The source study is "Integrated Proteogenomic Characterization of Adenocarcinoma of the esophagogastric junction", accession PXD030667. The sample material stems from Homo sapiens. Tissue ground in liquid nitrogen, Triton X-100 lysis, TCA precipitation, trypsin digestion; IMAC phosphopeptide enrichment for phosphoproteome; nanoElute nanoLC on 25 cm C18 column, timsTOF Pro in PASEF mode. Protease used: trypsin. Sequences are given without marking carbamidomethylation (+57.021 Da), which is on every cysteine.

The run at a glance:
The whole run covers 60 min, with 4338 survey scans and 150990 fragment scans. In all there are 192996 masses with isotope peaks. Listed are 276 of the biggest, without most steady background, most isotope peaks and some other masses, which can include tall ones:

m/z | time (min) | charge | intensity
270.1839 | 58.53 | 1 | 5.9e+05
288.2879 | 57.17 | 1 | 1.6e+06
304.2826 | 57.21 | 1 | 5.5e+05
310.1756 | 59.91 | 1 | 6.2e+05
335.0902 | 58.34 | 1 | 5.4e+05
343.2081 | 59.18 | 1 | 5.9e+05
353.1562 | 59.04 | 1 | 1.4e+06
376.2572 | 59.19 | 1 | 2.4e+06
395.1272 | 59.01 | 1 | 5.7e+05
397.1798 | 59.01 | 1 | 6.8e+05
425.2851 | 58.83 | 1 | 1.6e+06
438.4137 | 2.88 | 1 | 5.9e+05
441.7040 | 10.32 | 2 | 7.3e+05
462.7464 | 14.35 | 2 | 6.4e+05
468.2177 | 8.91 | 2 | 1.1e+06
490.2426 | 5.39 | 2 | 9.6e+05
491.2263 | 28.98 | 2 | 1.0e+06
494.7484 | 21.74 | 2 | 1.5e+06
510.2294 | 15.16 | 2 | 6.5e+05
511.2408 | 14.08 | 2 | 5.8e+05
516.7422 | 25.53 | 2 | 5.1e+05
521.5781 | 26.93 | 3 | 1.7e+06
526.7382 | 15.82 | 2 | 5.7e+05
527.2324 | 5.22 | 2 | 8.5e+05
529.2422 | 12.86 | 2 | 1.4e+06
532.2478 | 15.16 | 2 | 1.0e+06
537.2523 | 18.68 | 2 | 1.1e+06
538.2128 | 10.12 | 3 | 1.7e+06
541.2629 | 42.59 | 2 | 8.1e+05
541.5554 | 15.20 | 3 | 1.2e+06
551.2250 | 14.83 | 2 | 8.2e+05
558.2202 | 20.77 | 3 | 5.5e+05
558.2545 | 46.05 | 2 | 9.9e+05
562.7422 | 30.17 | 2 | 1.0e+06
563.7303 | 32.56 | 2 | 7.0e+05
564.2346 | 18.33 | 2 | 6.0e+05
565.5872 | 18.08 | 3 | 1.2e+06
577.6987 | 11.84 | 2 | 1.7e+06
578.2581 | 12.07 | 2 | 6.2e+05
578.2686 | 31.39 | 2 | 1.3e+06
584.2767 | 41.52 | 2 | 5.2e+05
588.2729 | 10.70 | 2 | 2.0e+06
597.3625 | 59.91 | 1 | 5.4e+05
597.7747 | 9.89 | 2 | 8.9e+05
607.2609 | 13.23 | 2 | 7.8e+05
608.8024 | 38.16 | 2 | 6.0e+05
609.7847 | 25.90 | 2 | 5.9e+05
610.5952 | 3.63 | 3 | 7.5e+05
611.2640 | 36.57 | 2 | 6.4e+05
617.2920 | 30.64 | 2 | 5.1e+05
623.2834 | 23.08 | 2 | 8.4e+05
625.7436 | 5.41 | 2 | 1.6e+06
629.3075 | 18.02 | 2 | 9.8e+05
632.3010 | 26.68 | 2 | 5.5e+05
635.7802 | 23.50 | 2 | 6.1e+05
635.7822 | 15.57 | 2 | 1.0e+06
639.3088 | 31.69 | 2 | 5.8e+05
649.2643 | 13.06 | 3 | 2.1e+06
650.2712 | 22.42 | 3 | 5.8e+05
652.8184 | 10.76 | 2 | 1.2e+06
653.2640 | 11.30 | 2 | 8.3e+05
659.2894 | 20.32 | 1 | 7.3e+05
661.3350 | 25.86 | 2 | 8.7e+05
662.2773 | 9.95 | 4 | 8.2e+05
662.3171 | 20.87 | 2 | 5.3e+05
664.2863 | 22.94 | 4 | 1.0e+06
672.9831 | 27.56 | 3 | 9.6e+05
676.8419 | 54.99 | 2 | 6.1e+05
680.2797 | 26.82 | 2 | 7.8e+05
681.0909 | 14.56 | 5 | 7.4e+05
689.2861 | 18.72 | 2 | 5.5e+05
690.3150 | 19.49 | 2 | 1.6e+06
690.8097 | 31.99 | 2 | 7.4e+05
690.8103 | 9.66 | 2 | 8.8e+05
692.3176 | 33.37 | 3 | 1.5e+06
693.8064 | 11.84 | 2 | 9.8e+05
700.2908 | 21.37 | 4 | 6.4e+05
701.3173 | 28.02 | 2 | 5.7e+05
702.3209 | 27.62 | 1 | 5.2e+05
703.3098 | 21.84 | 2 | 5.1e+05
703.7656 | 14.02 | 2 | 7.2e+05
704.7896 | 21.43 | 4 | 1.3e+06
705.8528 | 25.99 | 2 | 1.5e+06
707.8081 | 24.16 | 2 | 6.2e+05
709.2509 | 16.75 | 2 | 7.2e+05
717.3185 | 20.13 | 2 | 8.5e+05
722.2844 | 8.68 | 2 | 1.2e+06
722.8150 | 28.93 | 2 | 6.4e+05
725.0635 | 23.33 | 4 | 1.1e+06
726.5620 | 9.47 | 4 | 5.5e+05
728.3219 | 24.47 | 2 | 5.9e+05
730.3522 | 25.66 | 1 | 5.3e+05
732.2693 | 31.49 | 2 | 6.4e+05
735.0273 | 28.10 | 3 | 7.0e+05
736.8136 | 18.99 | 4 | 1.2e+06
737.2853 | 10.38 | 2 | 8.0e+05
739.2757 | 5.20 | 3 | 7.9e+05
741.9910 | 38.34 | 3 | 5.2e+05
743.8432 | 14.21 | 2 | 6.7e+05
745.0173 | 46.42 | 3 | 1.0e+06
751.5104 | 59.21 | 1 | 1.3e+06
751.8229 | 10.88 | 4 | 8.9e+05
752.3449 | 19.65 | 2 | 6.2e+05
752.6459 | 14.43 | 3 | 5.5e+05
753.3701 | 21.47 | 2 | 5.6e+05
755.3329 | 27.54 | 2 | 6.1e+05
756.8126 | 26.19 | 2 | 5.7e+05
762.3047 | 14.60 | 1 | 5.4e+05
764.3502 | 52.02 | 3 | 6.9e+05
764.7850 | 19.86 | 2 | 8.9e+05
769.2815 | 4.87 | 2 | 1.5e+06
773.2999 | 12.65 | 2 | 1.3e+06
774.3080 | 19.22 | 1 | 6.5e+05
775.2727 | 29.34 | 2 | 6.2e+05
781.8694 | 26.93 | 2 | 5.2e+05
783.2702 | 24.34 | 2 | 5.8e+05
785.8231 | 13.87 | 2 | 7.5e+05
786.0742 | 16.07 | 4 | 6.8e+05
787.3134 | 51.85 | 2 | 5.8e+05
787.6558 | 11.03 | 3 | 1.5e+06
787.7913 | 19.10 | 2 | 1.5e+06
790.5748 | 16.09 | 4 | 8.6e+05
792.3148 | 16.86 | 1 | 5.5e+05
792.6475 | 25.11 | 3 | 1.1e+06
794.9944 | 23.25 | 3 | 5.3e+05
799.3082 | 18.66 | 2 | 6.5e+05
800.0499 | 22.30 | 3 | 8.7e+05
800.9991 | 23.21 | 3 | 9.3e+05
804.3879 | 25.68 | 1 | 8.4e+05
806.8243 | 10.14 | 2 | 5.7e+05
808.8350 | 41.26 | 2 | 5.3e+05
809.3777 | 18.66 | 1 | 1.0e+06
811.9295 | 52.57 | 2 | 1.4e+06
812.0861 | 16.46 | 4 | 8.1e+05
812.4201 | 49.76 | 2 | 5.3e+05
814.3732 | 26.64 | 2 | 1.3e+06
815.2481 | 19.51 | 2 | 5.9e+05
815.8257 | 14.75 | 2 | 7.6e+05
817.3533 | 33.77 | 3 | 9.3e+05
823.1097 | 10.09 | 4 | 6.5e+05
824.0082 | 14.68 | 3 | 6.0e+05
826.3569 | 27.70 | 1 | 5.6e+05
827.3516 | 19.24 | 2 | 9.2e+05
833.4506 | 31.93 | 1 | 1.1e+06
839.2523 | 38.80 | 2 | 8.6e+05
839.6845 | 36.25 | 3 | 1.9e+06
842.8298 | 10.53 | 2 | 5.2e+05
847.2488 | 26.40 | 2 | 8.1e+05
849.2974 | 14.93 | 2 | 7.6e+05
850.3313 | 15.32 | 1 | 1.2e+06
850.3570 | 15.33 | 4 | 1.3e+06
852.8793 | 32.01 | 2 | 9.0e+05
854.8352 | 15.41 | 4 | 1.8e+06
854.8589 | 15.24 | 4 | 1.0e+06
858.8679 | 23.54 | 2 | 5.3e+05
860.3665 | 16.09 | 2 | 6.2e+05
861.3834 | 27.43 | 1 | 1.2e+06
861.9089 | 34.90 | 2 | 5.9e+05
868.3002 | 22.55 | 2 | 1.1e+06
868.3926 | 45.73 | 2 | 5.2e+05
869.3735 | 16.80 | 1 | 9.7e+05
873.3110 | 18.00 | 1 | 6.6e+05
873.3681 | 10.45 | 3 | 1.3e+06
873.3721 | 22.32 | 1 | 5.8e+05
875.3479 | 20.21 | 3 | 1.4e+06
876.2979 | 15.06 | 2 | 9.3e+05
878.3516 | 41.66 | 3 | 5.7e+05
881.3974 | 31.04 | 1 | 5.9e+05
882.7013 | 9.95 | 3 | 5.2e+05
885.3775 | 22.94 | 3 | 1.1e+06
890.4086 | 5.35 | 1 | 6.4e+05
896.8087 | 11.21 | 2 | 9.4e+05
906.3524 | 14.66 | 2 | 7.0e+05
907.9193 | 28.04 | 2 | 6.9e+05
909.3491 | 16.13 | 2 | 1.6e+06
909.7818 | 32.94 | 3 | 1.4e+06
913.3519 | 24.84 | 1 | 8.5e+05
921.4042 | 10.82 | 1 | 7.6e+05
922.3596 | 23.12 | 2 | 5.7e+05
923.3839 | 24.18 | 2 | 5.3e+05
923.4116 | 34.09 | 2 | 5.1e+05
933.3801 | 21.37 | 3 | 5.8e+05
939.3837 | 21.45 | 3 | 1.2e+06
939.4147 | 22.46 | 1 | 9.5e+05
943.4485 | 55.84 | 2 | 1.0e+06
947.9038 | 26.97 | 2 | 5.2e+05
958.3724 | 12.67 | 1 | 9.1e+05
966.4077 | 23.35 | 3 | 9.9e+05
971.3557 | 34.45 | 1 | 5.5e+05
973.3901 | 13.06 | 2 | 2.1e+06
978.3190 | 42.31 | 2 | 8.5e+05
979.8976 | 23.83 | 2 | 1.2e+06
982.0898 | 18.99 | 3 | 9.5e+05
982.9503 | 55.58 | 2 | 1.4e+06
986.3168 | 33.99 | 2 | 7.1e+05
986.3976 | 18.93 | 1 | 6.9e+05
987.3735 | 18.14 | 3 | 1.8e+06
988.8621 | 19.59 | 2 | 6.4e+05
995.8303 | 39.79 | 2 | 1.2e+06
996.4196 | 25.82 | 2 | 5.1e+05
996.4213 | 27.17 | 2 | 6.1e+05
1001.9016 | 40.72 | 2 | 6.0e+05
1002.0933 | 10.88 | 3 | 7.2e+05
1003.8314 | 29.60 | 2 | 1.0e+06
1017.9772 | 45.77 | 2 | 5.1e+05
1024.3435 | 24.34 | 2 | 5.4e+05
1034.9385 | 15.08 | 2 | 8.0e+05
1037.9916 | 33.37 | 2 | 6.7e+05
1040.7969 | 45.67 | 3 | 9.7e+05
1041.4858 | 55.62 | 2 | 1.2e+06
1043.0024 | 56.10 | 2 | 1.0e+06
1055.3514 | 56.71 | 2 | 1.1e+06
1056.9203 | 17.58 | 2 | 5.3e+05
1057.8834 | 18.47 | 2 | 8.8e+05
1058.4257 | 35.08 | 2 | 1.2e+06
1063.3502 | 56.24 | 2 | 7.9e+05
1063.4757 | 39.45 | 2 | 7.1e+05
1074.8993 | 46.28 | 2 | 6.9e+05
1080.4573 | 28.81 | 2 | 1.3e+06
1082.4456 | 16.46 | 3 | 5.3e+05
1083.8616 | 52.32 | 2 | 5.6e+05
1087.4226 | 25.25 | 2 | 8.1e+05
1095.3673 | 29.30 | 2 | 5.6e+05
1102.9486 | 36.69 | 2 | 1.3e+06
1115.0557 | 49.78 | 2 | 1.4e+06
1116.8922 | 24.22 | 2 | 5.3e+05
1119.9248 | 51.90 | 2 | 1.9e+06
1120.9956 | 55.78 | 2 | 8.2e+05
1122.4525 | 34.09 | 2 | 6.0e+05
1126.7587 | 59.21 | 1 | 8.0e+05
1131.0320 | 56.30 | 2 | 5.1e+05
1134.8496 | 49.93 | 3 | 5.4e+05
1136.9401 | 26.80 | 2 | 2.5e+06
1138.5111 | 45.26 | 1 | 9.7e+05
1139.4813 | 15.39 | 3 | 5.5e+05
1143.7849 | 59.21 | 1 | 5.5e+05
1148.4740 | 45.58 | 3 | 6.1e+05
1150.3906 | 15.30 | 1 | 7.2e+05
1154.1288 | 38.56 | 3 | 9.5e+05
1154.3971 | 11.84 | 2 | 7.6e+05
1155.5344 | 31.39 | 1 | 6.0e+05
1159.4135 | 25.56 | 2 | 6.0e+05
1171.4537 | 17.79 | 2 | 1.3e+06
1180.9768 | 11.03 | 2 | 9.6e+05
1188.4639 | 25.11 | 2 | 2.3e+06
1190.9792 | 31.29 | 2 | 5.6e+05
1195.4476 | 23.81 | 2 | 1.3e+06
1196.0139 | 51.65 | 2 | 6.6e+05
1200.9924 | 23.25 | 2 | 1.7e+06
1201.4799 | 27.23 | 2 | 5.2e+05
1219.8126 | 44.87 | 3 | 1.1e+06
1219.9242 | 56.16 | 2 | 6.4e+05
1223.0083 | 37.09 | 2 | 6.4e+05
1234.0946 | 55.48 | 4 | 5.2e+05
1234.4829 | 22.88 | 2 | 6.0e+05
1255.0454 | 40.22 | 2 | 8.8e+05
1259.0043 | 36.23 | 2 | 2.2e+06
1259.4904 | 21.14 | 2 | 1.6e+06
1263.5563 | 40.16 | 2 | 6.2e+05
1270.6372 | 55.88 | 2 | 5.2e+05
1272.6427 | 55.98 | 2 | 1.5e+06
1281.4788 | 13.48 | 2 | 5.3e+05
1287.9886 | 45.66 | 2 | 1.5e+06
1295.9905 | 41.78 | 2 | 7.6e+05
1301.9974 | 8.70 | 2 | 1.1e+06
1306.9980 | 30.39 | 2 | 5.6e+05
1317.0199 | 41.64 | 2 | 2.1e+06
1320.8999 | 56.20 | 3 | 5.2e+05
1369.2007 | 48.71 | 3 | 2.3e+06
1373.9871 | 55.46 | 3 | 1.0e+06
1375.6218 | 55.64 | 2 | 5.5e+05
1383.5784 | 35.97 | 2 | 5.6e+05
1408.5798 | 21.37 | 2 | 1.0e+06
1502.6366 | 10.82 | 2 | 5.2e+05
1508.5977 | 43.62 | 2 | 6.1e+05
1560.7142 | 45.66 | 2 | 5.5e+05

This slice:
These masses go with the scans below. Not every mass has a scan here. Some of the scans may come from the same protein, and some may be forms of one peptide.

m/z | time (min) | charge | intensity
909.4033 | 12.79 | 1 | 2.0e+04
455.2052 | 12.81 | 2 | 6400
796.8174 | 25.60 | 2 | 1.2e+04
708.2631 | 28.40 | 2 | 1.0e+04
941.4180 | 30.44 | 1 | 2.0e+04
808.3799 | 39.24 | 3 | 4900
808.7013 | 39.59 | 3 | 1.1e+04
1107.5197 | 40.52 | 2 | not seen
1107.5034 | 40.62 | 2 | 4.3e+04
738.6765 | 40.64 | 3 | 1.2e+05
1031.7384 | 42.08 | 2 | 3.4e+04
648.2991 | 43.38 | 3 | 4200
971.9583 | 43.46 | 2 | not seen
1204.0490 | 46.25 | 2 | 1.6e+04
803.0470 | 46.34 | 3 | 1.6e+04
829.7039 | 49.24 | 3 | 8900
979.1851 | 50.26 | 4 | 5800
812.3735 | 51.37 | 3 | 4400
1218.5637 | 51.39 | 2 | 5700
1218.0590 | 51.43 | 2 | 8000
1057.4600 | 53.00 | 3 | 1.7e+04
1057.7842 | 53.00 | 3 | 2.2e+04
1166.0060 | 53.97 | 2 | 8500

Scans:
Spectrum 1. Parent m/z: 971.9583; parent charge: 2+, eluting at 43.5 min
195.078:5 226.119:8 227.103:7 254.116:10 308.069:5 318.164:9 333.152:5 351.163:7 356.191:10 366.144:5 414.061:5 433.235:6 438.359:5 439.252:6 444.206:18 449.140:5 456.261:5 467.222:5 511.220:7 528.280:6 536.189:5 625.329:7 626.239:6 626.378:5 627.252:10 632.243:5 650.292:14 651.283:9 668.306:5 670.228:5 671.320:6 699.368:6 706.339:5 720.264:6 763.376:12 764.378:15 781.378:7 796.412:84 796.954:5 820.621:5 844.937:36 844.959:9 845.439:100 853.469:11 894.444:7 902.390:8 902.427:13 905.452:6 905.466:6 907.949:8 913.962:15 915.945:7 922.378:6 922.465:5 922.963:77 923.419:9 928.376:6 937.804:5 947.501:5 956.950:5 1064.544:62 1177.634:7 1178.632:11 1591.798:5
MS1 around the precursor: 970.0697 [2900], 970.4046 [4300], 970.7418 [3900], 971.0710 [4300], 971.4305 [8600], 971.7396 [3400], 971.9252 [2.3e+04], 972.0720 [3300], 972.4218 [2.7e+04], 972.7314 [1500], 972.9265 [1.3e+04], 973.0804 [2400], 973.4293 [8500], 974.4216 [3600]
Interpreted peaks: y9 (1064.544); y10 +I (1177.634); y12++ +GY (699.368); y14 +PP (1591.798); y14++ (796.412); y15++ +P (844.937); b4 (449.140); y4-NH3 (456.261); b3-H3PO4 (254.116); b4-H3PO4 (351.163); b7-H3PO4 (668.306); b8-H3PO4 (781.378); parent-H3PO4++ (922.963); internal-PPGYI (528.280); internal-PPPGYI (625.329)
Likeliest peptide: SS(+79.97)PPPGYIPDELHQVAR
Confidence: 45%
Lower-ranked matches: S(+79.97)SPPPGYIPDELHQVAR - 40%

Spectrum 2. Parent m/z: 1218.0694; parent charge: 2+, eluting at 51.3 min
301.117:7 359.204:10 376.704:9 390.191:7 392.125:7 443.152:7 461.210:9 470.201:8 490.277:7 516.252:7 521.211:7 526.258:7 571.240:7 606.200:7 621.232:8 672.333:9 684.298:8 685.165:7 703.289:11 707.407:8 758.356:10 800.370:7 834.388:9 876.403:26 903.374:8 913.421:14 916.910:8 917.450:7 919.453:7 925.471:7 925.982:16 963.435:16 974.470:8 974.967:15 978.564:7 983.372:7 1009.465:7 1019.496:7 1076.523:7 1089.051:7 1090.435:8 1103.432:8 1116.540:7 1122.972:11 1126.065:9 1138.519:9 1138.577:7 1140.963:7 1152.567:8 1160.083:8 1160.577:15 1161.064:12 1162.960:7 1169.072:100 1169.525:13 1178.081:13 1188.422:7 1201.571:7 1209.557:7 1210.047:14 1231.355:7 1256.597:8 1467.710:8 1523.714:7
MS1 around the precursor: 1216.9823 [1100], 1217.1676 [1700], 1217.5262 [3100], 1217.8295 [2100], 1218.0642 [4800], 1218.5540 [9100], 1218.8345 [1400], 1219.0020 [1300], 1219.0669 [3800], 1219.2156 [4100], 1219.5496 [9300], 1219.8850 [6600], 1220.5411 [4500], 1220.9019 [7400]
Interpreted peaks: y3 +SPR (359.204); y7 (876.403); y8 +S (963.435); y9 +I (1076.523); y16++ (917.450); y17++ +N (974.470); b9 (913.421); y17-H3PO4++ (925.471); parent-H3PO4++ (1169.072); parent-NH3++ (1209.557); y17++ isotope (974.967)
Likeliest peptide: GSDIDNPTLTVMDISPPS(+79.97)RSPR
Confidence: 60%
Lower-ranked matches: GSDIDNPTLTVMDISPPSRS(+79.97)PR - 25%; none of these - 15%

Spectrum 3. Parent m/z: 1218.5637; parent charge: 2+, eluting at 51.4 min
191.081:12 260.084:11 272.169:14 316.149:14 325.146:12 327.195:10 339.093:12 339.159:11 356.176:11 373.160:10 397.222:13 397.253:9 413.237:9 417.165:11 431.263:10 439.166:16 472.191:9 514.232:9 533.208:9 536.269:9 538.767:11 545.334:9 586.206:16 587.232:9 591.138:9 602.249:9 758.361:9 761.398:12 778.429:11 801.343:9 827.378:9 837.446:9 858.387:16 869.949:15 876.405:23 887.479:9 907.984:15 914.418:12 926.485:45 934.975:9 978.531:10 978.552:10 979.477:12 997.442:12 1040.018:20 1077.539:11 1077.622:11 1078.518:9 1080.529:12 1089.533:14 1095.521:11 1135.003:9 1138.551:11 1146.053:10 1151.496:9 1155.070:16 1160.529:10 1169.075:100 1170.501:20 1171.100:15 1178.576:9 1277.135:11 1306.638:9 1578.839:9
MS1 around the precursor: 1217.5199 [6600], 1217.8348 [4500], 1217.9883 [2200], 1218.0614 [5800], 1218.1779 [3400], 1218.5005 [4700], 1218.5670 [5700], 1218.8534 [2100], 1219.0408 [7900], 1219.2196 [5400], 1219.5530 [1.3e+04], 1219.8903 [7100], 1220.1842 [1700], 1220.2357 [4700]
Interpreted peaks: y2 +PR (272.169); y3 +S(+79.97) (439.166); y7 (876.405); y20++ (1146.053); b3 +GSD (260.084); b6 +IDN (602.249); y7-H3PO4 (778.429); y7-H2O (858.387); y9-H3PO4 (978.552); b10-NH3 (997.442); b11-H2O (1095.521); parent-H3PO4++ (1169.075); internal-SDI (316.149); internal-PTLT (413.237)
Likeliest peptide: GSDIDNPTLTVMDISPPSRS(+79.97)PR via the M+1 peak
Confidence: 75%
Lower-ranked matches: GSDIDN(+0.98)PTLTVMDISPPSRS(+79.97)PR - 10%

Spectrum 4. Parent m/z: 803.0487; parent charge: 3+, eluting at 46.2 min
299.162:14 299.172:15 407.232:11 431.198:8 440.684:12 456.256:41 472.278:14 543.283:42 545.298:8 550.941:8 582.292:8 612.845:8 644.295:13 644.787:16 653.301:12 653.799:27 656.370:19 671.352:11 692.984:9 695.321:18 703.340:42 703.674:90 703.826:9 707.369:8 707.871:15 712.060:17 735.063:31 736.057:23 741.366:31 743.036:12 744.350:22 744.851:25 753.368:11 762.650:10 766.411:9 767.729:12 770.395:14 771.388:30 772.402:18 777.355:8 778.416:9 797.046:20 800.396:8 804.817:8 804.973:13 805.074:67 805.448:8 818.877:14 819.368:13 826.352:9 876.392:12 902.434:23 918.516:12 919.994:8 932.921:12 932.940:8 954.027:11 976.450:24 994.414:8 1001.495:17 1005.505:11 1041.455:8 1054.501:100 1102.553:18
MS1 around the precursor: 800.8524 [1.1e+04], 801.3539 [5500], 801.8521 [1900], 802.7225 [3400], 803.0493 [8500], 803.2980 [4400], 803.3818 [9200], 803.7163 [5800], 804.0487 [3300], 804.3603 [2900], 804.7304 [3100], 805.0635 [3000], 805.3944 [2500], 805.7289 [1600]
Interpreted peaks: y4 (456.256); y5 +S (543.283); y6 +I (656.370); y7 +D (771.388); y8 +M (902.434); y9 +V (1001.495); y10 +T (1102.553); y13++ +PTL (707.369); b7++ (440.684); b8 +N (994.414); b11++ +PTL (653.301); b12++ +T (703.826); b13++ +V (753.368); b14++ +M (818.877); b15++ +D (876.392); b16++ +I (932.940); b17++ +S (976.450); b11-H2O++ (644.295); b11-NH3++ (644.787); b12-NH3++ (695.321); b13-H2O++ (744.350); b13-NH3++ (744.851); parent-H3PO4+++ (770.395); parent-H2O+++ (797.046)
Likeliest peptide: RRGS(+79.97)DIDNPTLTVMDISPPSR
Confidence: 80%
Lower-ranked matches: RRGSDIDNPT(+79.97)LTVMDISPPSR - 5%

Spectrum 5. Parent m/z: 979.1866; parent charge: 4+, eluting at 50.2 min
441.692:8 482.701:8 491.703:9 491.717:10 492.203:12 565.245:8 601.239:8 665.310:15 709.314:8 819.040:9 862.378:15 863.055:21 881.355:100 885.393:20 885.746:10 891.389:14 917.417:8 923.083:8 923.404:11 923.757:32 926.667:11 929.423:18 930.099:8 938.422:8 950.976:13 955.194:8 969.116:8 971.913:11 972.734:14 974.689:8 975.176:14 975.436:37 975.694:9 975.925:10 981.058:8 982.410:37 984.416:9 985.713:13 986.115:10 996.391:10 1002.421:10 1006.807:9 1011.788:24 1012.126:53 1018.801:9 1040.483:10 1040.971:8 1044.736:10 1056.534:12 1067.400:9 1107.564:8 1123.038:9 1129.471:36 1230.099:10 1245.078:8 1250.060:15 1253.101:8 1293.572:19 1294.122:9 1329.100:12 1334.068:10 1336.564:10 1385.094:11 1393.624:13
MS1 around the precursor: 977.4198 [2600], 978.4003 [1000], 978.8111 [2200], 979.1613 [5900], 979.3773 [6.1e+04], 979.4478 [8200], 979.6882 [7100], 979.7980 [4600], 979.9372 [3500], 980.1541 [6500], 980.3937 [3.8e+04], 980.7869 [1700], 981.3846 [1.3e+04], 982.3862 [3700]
Interpreted peaks: y4 (492.203); y7 +PEY (881.355); y8 +T (982.410); y8++ (491.703); y9 +F (1129.471); y9++ (565.245); y11++ +SI (665.310); b25+++ (862.378); b26++ +S (1336.564); b26+++ (891.389); b29+++ +IFT (1011.788); y8-H2O++ (482.701); parent-H2O++++ (974.689); b29+++ isotope (1012.126)
Likeliest peptide: TQGTSLRS(+79.97)PVSFSPTDHSLSTSSGSSIFTPEYDDSR
Confidence: 15%
Lower-ranked matches: TQGTSLRSPVSFS(+79.97)PTDHSLSTSSGSSIFTPEYDDSR - 15%; T(+79.97)QGTSLRSPVSFSPTDHSLSTSSGSSIFTPEYDDSR - 5%; none of these - 65%

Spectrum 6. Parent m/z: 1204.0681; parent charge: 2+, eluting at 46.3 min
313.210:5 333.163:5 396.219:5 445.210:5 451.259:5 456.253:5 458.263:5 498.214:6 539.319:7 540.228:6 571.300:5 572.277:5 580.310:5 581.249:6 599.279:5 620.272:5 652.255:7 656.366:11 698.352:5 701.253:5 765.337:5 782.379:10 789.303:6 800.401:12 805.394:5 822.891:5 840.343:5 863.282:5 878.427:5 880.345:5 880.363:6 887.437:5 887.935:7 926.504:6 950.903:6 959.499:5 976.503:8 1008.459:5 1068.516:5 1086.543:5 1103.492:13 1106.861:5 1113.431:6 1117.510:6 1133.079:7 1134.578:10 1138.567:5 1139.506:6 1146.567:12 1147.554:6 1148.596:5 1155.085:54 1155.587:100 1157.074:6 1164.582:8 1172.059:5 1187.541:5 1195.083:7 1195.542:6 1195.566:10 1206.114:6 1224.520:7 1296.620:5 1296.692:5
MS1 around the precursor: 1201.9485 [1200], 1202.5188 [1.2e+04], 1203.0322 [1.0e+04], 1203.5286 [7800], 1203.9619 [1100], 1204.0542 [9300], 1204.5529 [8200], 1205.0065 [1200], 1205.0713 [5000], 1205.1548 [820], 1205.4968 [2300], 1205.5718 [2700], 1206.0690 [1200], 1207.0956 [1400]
Interpreted peaks: y4 (456.253); y6 +IS (656.366); b2 +RR (313.210); b5 +GS(+79.97)D (652.255); b6 +I (765.337); b7 +D (880.363); y20-NH3++ (1117.510); b7-H3PO4 (782.379); parent-H3PO4++ (1155.085); parent-H2O++ (1195.083); parent-NH3++ (1195.566); parent-H3PO4++ isotope (1155.587)
Likeliest peptide: RRGS(+79.97)DIDNPTLTVMDISPPSR
Confidence: 70%
Lower-ranked matches: RRGSDIDNPTLT(+79.97)VMDISPPSR - 5%; RRGSDIDNPT(+79.97)LTVMDISPPSR - 5%; none of these - 20%

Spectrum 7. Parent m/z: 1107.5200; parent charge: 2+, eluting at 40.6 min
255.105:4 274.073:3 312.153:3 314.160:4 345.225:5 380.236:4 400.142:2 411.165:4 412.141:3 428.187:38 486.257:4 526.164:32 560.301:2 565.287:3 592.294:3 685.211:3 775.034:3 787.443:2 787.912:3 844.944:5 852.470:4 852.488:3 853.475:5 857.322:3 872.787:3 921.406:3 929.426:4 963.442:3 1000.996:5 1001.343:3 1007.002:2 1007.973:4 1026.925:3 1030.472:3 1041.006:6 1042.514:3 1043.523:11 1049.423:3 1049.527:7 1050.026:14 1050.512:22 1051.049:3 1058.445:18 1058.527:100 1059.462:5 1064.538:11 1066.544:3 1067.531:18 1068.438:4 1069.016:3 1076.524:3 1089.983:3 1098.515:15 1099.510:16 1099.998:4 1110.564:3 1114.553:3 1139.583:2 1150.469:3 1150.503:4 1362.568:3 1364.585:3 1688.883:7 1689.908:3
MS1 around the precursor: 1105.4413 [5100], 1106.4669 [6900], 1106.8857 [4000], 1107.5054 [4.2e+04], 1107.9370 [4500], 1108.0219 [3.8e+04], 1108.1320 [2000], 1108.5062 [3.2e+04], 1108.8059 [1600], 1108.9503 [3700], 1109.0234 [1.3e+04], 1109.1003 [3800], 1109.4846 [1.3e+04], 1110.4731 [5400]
Interpreted peaks: y3 +VAR (345.225); y7 (852.470); y9 +PD (1064.538); y15 (1688.883); y15++ (844.944); y18++ +RSS(+79.97) (1050.026); b4 (526.164); b10 (1150.503); b12 +PD (1362.568); y14-NH3++ (787.912); y17-NH3++ (963.442); y18-H2O++ (1041.006); b2-NH3 (255.105); b4-H3PO4 (428.187); b8-NH3 (857.322); parent-H3PO4++ (1058.527); parent-H2O++ (1098.515); y7 isotope (853.475)
Likeliest peptide: DRSS(+79.97)PPPGYIPDELHQVAR
Confidence: 90%

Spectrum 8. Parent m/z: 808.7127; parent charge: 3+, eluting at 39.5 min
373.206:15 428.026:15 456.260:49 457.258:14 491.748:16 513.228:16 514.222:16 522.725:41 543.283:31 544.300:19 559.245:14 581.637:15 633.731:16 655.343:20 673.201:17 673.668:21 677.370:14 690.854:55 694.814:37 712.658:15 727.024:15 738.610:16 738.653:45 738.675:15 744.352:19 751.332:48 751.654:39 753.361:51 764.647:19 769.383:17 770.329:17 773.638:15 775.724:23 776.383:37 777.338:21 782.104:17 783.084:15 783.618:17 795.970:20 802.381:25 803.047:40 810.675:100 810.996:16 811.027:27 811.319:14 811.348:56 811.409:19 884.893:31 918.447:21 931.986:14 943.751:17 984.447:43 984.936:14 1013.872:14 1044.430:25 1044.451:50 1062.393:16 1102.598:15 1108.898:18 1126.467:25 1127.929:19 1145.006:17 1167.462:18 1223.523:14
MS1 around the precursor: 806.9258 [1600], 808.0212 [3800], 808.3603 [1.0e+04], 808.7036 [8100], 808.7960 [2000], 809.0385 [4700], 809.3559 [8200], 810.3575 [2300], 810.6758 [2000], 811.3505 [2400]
Interpreted peaks: -
Likeliest peptide: no peptide assigned

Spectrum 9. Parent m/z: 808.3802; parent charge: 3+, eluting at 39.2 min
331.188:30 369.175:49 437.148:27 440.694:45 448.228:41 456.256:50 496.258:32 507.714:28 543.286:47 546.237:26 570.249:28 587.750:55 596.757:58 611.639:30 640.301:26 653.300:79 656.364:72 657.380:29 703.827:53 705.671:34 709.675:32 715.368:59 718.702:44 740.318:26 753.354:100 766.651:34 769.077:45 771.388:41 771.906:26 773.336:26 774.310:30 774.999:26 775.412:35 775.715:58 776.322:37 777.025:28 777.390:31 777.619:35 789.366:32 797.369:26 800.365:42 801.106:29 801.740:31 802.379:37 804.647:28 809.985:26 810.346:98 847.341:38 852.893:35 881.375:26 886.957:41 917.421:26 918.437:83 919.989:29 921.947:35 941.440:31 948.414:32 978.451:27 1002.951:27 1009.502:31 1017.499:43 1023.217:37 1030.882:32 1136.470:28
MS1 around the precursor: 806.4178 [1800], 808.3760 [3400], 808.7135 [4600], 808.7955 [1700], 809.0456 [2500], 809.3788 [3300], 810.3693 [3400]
Interpreted peaks: y4 (456.256); y5 +S (543.286); y6 +I (656.364); y7 +D (771.388); y8 +M(+15.99) (918.437); y9 +V (1017.499); y13++ (715.368); b7++ (440.694); b9++ +NP (546.237); b10++ +T (596.757); b11++ +L (653.300); b12++ +T (703.827); b13++ +V (753.354); b10-H2O++ (587.750); parent-H3PO4+++ (775.715); parent-H2O+++ (802.379); internal-SPPS (369.175)
Likeliest peptide: RRGS(+79.97)DIDNPTLTVM(+15.99)DISPPSR
Confidence: 98%

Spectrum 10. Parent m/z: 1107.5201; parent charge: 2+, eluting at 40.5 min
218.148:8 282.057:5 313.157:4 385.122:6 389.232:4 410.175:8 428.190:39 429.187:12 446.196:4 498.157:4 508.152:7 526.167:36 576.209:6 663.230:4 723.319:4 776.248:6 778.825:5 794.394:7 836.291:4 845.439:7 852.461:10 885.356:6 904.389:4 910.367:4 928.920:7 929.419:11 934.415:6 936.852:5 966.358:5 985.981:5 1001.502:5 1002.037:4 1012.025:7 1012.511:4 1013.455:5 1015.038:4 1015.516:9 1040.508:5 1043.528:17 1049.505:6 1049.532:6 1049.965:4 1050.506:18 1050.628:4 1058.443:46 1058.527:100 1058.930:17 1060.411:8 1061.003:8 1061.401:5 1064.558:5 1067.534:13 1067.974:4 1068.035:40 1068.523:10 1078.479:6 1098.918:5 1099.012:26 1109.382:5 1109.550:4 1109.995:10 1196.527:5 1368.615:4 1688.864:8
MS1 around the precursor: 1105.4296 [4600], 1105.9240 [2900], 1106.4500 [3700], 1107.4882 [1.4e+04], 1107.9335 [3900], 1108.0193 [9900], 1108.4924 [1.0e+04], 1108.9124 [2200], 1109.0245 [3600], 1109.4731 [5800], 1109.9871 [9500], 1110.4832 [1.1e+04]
The same precursor as scan 7 and at about the same time. Recurring here: scan 7's b4, y7, y9 and y15.
Interpreted peaks: y7 (852.461); y9 +PD (1064.558); y15 (1688.864); b4 (526.167); b4-H3PO4 (428.190); b4-H2O (508.152); parent-H3PO4++ (1058.527); parent-NH3++ (1099.012)
Likeliest peptide: DRSS(+79.97)PPPGYIPDELHQVAR
Confidence: 55%
Lower-ranked matches: none of these - 45%

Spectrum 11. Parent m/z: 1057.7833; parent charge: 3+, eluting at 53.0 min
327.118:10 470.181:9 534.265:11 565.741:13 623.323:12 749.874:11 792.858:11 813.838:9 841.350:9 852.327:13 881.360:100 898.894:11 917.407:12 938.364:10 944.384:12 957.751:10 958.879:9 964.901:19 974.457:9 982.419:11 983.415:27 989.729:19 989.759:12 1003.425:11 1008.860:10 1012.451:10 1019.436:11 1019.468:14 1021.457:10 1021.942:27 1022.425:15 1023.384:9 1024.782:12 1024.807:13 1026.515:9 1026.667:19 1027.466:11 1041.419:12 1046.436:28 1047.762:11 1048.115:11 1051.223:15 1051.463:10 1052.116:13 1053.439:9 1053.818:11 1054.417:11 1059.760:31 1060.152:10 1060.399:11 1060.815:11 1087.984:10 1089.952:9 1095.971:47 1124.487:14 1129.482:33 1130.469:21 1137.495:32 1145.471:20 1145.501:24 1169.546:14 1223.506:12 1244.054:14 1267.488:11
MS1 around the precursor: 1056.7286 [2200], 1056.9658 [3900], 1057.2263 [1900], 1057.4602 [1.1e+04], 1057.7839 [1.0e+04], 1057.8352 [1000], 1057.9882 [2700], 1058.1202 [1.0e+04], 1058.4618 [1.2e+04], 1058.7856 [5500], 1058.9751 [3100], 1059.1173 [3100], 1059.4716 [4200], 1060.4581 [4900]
Interpreted peaks: y7 (881.360); y8 +T (982.419); y9 +F (1129.482); b19++ (964.901); b20++ +I (1021.457); b22++ +FT (1145.501); b11-H3PO4 (1124.487); b20-H2O++ (1012.451); parent-H3PO4+++ (1024.807); parent-H2O+++ (1051.463); y8 isotope (983.415)
Likeliest peptide: S(+79.97)PVSFSPTDHSLSTSSGSSIFTPEYDDSR via the M+1 peak
Confidence: 25%
Lower-ranked matches: SPVSFS(+79.97)PTDHSLSTSSGSSIFTPEYDDSR via the M+1 peak - 20%; none of these - 55%

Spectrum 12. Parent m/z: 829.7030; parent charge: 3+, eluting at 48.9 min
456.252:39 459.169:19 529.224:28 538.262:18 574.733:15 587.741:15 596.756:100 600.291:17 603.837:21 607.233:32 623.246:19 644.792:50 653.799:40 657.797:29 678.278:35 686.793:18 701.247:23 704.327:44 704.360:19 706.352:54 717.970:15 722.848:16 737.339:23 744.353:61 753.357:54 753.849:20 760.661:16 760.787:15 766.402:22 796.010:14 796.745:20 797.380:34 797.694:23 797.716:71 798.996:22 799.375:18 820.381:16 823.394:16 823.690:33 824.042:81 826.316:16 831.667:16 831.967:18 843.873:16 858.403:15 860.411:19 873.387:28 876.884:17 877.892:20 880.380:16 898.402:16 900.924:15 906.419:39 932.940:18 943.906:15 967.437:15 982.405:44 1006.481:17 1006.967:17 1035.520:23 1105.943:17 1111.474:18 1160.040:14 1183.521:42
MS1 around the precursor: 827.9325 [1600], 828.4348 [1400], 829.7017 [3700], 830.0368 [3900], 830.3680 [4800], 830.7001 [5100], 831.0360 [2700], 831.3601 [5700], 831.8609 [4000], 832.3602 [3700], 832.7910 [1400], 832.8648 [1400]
Compared with scan 9, this peptide measures about 63.97 Da heavier. Shared peaks include that scan's b10++, b13++ and y4. Shifted by that mass: scan 9's y8 to 982.405.
Interpreted peaks: y4 (456.252); y5 +S(+79.97) (623.246); y8 +MDI (982.405); b7 (880.380); b10++ +NPT (596.756); b13++ +LTV (753.357); b16++ +MDI (932.940); b11-NH3++ (644.792); b13-H3PO4++ (704.360); b13-H2O++ (744.353); b17-H3PO4++ (967.437); parent-H2O+++ (823.690); parent-NH3+++ (824.042)
Likeliest peptide: RRGS(+79.97)DIDNPTLTVMDIS(+79.97)PPSR
Confidence: 50%
Lower-ranked matches: RRGSDIDNPT(+79.97)LTVMDIS(+79.97)PPSR - 30%; none of these - 20%

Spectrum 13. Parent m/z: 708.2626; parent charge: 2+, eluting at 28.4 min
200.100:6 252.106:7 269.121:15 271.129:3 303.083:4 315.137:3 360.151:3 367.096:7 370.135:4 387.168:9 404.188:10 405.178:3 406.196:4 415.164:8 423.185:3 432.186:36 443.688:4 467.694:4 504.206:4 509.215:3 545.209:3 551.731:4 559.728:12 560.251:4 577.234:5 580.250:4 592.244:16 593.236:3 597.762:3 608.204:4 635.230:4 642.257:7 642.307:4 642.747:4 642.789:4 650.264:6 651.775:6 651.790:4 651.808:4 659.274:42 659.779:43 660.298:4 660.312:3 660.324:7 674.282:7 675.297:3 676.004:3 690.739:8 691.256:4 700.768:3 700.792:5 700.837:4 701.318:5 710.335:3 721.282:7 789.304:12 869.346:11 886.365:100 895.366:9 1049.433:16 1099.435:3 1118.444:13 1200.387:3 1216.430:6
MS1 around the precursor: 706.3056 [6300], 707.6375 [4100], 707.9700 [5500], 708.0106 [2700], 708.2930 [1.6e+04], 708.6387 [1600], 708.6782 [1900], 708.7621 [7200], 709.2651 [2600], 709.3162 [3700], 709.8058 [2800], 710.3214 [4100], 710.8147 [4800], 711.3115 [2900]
Interpreted peaks: y3 +QEF (423.185); y4 +H (560.251); y5 +N (674.282); y6 +D (789.304); y7 +P (886.365); y7++ (443.688); y8 +Y (1049.433); y9 +S(+79.97) (1216.430); b2 +AQ (200.100); b3 +S(+79.97) (367.096); y3-H2O (405.178); y7-NH3 (869.346); y9-H3PO4 (1118.444); y9-H3PO4++ (559.728); b3-H3PO4 (269.121); b4-H3PO4 (432.186); b8-H3PO4 (895.366); parent-H3PO4++ (659.274); internal-NH (252.106); internal-PDNHQ (592.244); internal-PDNHQE (721.282); parent-H3PO4++ isotope (659.779)
Likeliest peptide: AQS(+79.97)YPDNHQEF
Confidence: 99%

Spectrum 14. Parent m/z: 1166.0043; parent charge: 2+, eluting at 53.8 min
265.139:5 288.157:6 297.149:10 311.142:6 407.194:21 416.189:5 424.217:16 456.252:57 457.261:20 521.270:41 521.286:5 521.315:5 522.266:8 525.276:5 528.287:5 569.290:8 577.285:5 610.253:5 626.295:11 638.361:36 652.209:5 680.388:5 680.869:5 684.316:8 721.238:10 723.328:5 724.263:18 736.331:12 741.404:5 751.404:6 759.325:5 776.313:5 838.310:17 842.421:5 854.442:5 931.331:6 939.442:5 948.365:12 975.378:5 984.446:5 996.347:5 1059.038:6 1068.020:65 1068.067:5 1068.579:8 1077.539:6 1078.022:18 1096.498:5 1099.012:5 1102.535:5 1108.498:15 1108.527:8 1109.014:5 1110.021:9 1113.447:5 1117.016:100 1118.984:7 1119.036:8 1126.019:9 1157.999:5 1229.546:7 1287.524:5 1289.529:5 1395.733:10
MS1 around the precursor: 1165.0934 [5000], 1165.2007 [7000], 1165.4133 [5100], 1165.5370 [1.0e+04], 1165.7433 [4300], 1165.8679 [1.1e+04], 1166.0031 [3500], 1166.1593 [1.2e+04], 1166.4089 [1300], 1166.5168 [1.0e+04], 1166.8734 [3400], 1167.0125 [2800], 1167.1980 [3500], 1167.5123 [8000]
Interpreted peaks: y4 (456.252); y6 +IS(+79.97) (736.331); b6 (724.263); b7 +N (838.310); y5-H3PO4 (525.276); y6-H3PO4 (638.361); y13-H3PO4 (1395.733); b6-H3PO4 (626.295); parent-H3PO4++ (1117.016)
Likeliest peptide: RGS(+79.97)DIDNPTLTVMDIS(+79.97)PPSR
Confidence: 90%

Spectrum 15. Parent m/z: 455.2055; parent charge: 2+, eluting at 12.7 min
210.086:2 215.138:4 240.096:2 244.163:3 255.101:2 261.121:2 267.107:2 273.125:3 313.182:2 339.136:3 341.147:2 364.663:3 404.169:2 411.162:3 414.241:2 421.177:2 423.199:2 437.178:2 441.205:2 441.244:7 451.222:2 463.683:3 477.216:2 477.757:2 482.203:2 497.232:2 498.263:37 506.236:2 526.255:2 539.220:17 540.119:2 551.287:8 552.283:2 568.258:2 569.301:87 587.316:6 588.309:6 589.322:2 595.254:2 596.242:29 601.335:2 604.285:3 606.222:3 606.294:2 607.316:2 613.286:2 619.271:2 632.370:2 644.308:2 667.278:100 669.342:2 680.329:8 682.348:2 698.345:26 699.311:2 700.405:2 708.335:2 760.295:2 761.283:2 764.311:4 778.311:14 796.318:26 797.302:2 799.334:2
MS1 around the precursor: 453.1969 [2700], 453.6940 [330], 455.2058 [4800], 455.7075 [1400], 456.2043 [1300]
Interpreted peaks: y2 +PK (244.163); y3 +S(+79.97) (411.162); y4 +A (482.203); y5 +G (539.220); y6 +G (596.242); y7 +A (667.278); y8 +E (796.318); y3-H3PO4 (313.182); y5-H3PO4 (441.244); y6-H3PO4 (498.263); y7-H3PO4 (569.301); y8-H3PO4 (698.345); y8-H2O (778.311); a2 (215.138)
Likeliest peptide: LEAGGAS(+79.97)PK
Confidence: 99%

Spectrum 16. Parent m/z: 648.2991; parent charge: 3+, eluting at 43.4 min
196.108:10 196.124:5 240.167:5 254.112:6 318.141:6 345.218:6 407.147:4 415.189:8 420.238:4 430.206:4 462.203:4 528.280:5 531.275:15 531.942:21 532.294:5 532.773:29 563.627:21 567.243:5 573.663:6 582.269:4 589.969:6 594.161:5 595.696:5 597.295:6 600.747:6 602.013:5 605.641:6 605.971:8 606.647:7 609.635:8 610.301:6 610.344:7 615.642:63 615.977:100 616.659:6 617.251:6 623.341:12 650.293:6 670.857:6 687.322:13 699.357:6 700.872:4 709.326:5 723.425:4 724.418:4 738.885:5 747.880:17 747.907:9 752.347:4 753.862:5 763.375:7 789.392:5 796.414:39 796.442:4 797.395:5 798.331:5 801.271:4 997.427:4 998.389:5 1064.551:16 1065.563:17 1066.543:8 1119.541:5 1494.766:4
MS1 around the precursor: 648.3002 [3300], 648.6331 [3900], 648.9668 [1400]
Interpreted peaks: y3 +VAR (345.218); y5 +HQ (610.344); y6 +L (723.425); y9 +PDE (1064.551); y9++ (532.773); y11++ +YI (670.857); y12++ +G (699.357); y13 +P (1494.766); y13++ (747.880); y14++ +P (796.414); y14+++ (531.275); y15+++ +P (563.627); y13-H2O++ (738.885); b3-H3PO4 (254.112); parent-H3PO4+++ (615.642); internal-PPGYI (528.280); parent-H3PO4+++ isotope (615.977); y9 isotope (1065.563)
Likeliest peptide: SS(+79.97)PPPGYIPDELHQVAR
Confidence: 65%
Lower-ranked matches: S(+79.97)SPPPGYIPDELHQVAR - 35%

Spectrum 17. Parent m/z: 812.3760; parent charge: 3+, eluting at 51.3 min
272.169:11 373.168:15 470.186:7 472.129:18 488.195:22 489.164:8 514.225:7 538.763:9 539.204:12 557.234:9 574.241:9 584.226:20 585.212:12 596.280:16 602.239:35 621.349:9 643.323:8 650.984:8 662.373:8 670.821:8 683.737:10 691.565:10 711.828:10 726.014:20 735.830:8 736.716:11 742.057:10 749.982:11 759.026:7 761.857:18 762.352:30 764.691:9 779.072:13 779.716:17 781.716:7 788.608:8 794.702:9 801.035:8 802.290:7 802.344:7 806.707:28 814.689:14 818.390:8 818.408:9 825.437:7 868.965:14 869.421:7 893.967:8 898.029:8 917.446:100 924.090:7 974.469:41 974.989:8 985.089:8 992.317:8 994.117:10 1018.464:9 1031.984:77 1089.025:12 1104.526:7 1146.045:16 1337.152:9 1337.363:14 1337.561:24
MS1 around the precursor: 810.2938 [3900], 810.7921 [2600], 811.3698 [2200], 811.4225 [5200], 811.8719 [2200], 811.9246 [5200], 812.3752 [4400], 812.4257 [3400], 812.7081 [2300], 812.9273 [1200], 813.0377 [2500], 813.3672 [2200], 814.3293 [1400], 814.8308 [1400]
Interpreted peaks: y2 +PR (272.169); y9++ (538.763); y10++ +D (596.280); y13++ +TVM (761.857); y14++ +L (818.408); y16++ +PT (917.446); y17++ +N (974.469); y18++ +D (1031.984); y19+++ +I (726.014); y20++ +D (1146.045); b4 (373.168); b5 +D (488.195); b6 +N (602.239); b5-H2O (470.186); b6-H2O (584.226); b6-NH3 (585.212); a6 (574.241); parent-H3PO4+++ (779.716); parent-NH3+++ (806.707); y13++ isotope (762.352)
Likeliest peptide: GSDIDNPTLTVMDISPPSRS(+79.97)PR
Confidence: 50%
Lower-ranked matches: GSDIDNPTLTVMDIS(+79.97)PPSRSPR - 25%; GSDIDNPTLTVMDISPPS(+79.97)RSPR - 10%

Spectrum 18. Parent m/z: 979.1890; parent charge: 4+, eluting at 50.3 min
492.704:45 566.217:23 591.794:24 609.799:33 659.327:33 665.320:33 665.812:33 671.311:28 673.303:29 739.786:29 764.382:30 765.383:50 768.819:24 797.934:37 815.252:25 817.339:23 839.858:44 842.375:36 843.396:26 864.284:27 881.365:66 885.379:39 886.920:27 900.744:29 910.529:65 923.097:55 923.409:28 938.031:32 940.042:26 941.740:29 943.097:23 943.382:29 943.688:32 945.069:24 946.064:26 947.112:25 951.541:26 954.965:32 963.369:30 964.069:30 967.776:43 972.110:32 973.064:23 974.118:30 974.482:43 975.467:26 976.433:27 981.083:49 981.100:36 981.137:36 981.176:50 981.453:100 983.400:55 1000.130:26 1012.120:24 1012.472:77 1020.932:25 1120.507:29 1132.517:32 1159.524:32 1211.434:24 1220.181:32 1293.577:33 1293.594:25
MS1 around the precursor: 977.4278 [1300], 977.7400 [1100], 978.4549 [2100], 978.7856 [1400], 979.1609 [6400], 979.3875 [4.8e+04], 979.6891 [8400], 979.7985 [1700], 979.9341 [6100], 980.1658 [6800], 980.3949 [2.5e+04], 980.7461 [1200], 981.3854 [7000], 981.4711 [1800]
Interpreted peaks: y7 (881.365); b12++ (671.311)
Likeliest peptide: TQGTSLRS(+79.97)PVSFSPTDHSLSTSSGSSIFTPEYDDSR
Confidence: 35%
Lower-ranked matches: TQGTS(+79.97)LRSPVSFSPTDHSLSTSSGSSIFTPEYDDSR - 5%; none of these - 60%

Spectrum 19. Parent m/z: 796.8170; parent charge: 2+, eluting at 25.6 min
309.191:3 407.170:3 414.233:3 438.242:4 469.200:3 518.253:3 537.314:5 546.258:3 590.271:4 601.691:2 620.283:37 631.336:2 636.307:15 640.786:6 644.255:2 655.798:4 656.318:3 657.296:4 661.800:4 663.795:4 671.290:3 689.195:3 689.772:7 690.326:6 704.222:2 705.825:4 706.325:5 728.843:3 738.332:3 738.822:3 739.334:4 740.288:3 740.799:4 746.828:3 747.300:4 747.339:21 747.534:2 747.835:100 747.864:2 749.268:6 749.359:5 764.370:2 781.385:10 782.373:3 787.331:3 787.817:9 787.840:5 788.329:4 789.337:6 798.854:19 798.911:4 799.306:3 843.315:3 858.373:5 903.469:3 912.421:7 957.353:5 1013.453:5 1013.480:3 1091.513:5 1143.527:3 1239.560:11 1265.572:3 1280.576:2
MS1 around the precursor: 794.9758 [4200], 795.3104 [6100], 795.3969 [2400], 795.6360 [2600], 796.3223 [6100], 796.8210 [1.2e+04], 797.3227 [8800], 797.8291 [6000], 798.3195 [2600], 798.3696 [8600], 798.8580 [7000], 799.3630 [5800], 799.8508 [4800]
Interpreted peaks: y4 (438.242); y5 +V (537.314); y7 +ED (781.385); y8 +M (912.421); y9 +T (1013.480); y11 +PE (1239.560); y11++ (620.283); y12++ +A (655.798); y7-NH3 (764.370); y13-H3PO4++ (690.326); b8-H3PO4 (843.315); parent-H3PO4++ (747.835); parent-H2O++ (787.817)
Likeliest peptide: DS(+79.97)APETMEDVGHPK
Confidence: 99%

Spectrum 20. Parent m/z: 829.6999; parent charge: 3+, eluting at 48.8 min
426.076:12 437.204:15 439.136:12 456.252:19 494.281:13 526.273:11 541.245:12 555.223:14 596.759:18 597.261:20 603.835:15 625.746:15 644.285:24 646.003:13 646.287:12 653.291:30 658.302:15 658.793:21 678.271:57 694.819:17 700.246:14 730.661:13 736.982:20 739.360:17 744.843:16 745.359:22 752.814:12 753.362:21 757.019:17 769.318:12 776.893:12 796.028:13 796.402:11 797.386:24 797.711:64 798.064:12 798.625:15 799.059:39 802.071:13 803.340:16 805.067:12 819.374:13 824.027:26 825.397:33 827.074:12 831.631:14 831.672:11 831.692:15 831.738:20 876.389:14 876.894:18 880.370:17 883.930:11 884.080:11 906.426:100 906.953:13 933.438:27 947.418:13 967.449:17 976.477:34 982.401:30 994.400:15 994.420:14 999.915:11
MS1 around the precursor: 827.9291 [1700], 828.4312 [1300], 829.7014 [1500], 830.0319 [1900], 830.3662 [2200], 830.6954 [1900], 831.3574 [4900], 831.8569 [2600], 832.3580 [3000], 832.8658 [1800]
Relative to scan 9, this peptide measures about 63.96 Da heavier. Recurring here: scan 9's b10++, b11++, b13++ and y4. Moved by the same mass: that scan's y8 to 982.401.
Interpreted peaks: y4 (456.252); y8 (982.401); y9++ +V (541.245); b7 (880.370); b8 +N (994.420); b10++ +PT (596.759); b11++ +L (653.291); b13++ +TV (753.362); b15++ +MD (876.389); b11-H2O++ (644.285); b12-H2O++ (694.819); b13-NH3++ (744.843); b16-H3PO4++ (883.930); b17-H3PO4++ (967.449); parent-NH3+++ (824.027); b10++ isotope (597.261); b15++ isotope (876.894)
Likeliest peptide: RRGS(+79.97)DIDNPTLTVMDIS(+79.97)PPSR
Confidence: 80%
Lower-ranked matches: RRGSDIDNPT(+79.97)LTVMDIS(+79.97)PPSR - 10%; none of these - 10%

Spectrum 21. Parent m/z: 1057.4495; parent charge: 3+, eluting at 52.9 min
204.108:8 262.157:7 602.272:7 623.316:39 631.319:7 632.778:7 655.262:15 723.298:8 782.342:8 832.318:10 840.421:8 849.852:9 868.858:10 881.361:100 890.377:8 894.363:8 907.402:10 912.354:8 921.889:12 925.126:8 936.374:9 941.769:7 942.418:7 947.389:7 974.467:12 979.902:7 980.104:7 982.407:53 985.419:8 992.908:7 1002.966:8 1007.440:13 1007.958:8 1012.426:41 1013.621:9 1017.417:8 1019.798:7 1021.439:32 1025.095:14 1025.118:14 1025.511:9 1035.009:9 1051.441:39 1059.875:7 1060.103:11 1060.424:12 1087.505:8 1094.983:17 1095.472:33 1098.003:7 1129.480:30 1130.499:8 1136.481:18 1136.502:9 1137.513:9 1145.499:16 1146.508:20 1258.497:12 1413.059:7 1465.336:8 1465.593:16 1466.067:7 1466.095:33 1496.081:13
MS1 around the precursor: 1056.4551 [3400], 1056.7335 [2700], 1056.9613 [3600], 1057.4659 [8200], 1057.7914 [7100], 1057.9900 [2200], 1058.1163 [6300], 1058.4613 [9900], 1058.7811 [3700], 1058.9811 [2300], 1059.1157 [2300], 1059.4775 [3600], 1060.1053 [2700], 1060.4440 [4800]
Interpreted peaks: y5 (655.262); y7 +PE (881.361); y8 +T (982.407); y9 +F (1129.480); b20++ (1021.439); b21++ +F (1094.983); b22++ +T (1145.499); b17-H2O++ (868.858); b20-H2O++ (1012.426); b22-H2O++ (1136.502); parent-H2O+++ (1051.441)
Likeliest peptide: S(+79.97)PVSFSPTDHSLSTSSGSSIFTPEYDDSR
Confidence: 45%
Lower-ranked matches: SPVSFS(+79.97)PTDHSLSTSSGSSIFTPEYDDSR - 5%; none of these - 50%

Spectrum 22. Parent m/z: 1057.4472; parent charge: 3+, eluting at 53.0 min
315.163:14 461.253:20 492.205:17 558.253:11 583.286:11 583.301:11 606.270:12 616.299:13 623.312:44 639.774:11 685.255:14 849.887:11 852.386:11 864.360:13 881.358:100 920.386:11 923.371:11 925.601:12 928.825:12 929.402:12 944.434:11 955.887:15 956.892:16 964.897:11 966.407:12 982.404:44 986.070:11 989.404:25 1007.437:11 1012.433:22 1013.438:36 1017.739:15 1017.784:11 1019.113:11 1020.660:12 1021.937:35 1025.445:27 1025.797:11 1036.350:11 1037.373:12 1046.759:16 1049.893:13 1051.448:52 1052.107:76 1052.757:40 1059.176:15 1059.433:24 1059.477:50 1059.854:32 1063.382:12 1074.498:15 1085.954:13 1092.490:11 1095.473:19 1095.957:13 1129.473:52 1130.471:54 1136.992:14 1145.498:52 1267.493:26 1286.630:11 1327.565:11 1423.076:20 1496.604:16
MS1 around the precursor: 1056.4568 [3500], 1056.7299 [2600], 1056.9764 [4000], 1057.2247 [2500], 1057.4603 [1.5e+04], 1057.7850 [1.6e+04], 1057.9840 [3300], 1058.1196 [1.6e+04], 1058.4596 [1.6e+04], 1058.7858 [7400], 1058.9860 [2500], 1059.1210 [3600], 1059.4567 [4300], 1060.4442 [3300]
Interpreted peaks: y4 (492.205); y7 +PEY (881.358); y8 +T (982.404); y9 +F (1129.473); b6 (685.255); b19++ (964.897); b22++ +IFT (1145.498); b19-H2O++ (955.887); b20-H2O++ (1012.433); b21-H2O++ (1085.954); parent-H2O+++ (1051.448); y9 isotope (1130.471)
Likeliest peptide: S(+79.97)PVSFSPTDHSLSTSSGSSIFTPEYDDSR
Confidence: 35%
Lower-ranked matches: SPVSFS(+79.97)PTDHSLSTSSGSSIFTPEYDDSR - 15%; SPVS(+79.97)FSPTDHSLSTSSGSSIFTPEYDDSR - 5%; none of these - 45%

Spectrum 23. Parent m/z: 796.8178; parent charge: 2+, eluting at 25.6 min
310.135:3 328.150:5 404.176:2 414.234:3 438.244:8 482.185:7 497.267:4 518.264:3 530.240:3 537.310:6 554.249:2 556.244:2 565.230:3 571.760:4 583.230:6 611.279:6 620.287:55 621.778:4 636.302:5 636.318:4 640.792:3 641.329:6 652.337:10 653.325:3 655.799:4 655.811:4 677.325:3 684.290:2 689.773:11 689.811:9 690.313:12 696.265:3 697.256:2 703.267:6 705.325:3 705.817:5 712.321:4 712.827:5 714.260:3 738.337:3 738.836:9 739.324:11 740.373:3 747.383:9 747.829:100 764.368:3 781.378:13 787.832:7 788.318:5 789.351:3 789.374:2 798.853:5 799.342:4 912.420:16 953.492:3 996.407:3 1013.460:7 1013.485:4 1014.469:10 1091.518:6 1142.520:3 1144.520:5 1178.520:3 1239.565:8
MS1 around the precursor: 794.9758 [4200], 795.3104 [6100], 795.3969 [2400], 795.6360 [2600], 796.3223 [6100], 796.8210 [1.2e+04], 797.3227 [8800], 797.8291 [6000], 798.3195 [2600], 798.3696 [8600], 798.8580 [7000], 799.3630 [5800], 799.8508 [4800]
The same precursor as scan 19 and at about the same time. Shared peaks include that scan's y4, y5, y7, y8, y9, y11, y11++ and y12++.
Interpreted peaks: y4 (438.244); y5 +V (537.310); y6 +D (652.337); y7 +E (781.378); y8 +M (912.420); y9 +T (1013.460); y10 +E (1142.520); y10++ (571.760); y11 +P (1239.565); y11++ (620.287); y12++ +A (655.811); y7-NH3 (764.368); y11-H2O++ (611.279); y13-H3PO4++ (690.313); b5-H3PO4 (482.185); b6-H3PO4 (583.230); parent-H3PO4++ (747.829); parent-NH3++ (788.318); internal-PET (328.150)
Likeliest peptide: DS(+79.97)APETMEDVGHPK
Confidence: 99%

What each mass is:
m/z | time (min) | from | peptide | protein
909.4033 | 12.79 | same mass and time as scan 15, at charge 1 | LEAGGAS(+79.97)PK | C6orf47
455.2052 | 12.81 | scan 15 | LEAGGAS(+79.97)PK | C6orf47
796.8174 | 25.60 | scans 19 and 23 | DS(+79.97)APETMEDVGHPK | C6orf47
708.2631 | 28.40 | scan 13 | AQS(+79.97)YPDNHQEF | MAP3K2
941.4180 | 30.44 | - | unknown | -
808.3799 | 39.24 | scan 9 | RRGS(+79.97)DIDNPTLTVM(+15.99)DISPPSR | MAP3K2
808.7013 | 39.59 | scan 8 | unknown | -
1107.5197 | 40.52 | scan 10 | DRSS(+79.97)PPPGYIPDELHQVAR (uncertain) | MAP3K2, if the peptide is right
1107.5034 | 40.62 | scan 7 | DRSS(+79.97)PPPGYIPDELHQVAR | MAP3K2
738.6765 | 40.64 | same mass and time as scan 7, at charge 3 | DRSS(+79.97)PPPGYIPDELHQVAR | MAP3K2
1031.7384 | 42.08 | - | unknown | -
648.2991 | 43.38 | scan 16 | SS(+79.97)PPPGYIPDELHQVAR (site uncertain) | MAP3K2
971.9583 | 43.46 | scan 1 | SS(+79.97)PPPGYIPDELHQVAR (site uncertain) | MAP3K2
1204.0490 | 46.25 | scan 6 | RRGS(+79.97)DIDNPTLTVMDISPPSR (site uncertain) | MAP3K2
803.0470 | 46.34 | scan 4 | RRGS(+79.97)DIDNPTLTVMDISPPSR (site uncertain) | MAP3K2
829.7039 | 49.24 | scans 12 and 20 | RRGS(+79.97)DIDNPTLTVMDIS(+79.97)PPSR (site uncertain) | MAP3K2
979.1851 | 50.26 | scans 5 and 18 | TQGTSLRS(+79.97)PVSFSPTDHSLSTSSGSSIFTPEYDDSR (only a guess) | MAP3K2, if the peptide is right
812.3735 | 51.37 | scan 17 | GSDIDNPTLTVMDISPPSRS(+79.97)PR (site uncertain) | MAP3K2
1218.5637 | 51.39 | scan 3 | GSDIDNPTLTVMDISPPSRS(+79.97)PR via the M+1 peak (uncertain) | MAP3K2
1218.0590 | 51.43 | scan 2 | GSDIDNPTLTVMDISPPS(+79.97)RSPR (site uncertain) | MAP3K2
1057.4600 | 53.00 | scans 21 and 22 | S(+79.97)PVSFSPTDHSLSTSSGSSIFTPEYDDSR (only a guess) | MAP3K2, if the peptide is right
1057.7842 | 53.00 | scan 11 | S(+79.97)PVSFSPTDHSLSTSSGSSIFTPEYDDSR via the M+1 peak (only a guess) | MAP3K2, if the peptide is right
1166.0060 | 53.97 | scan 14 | RGS(+79.97)DIDNPTLTVMDIS(+79.97)PPSR | MAP3K2

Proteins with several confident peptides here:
- Scans 1, 2, 3, 4, 6, 7, 9, 12, 13, 14, 16, 17 and 20: 6 peptides of Mitogen-activated protein kinase kinase kinase 2 (MAP3K2, Q9Y2U5). These scans cover residues 161-179, 237-247 and 328-351 of its 619 residues. Scans 5, 10, 11, 18, 21 and 22 may belong here too.
- Scans 15, 19 and 23: 2 peptides of Uncharacterized protein C6orf47 (C6orf47, O95873). These scans cover residues 44-57 and 106-114 of its 294 residues.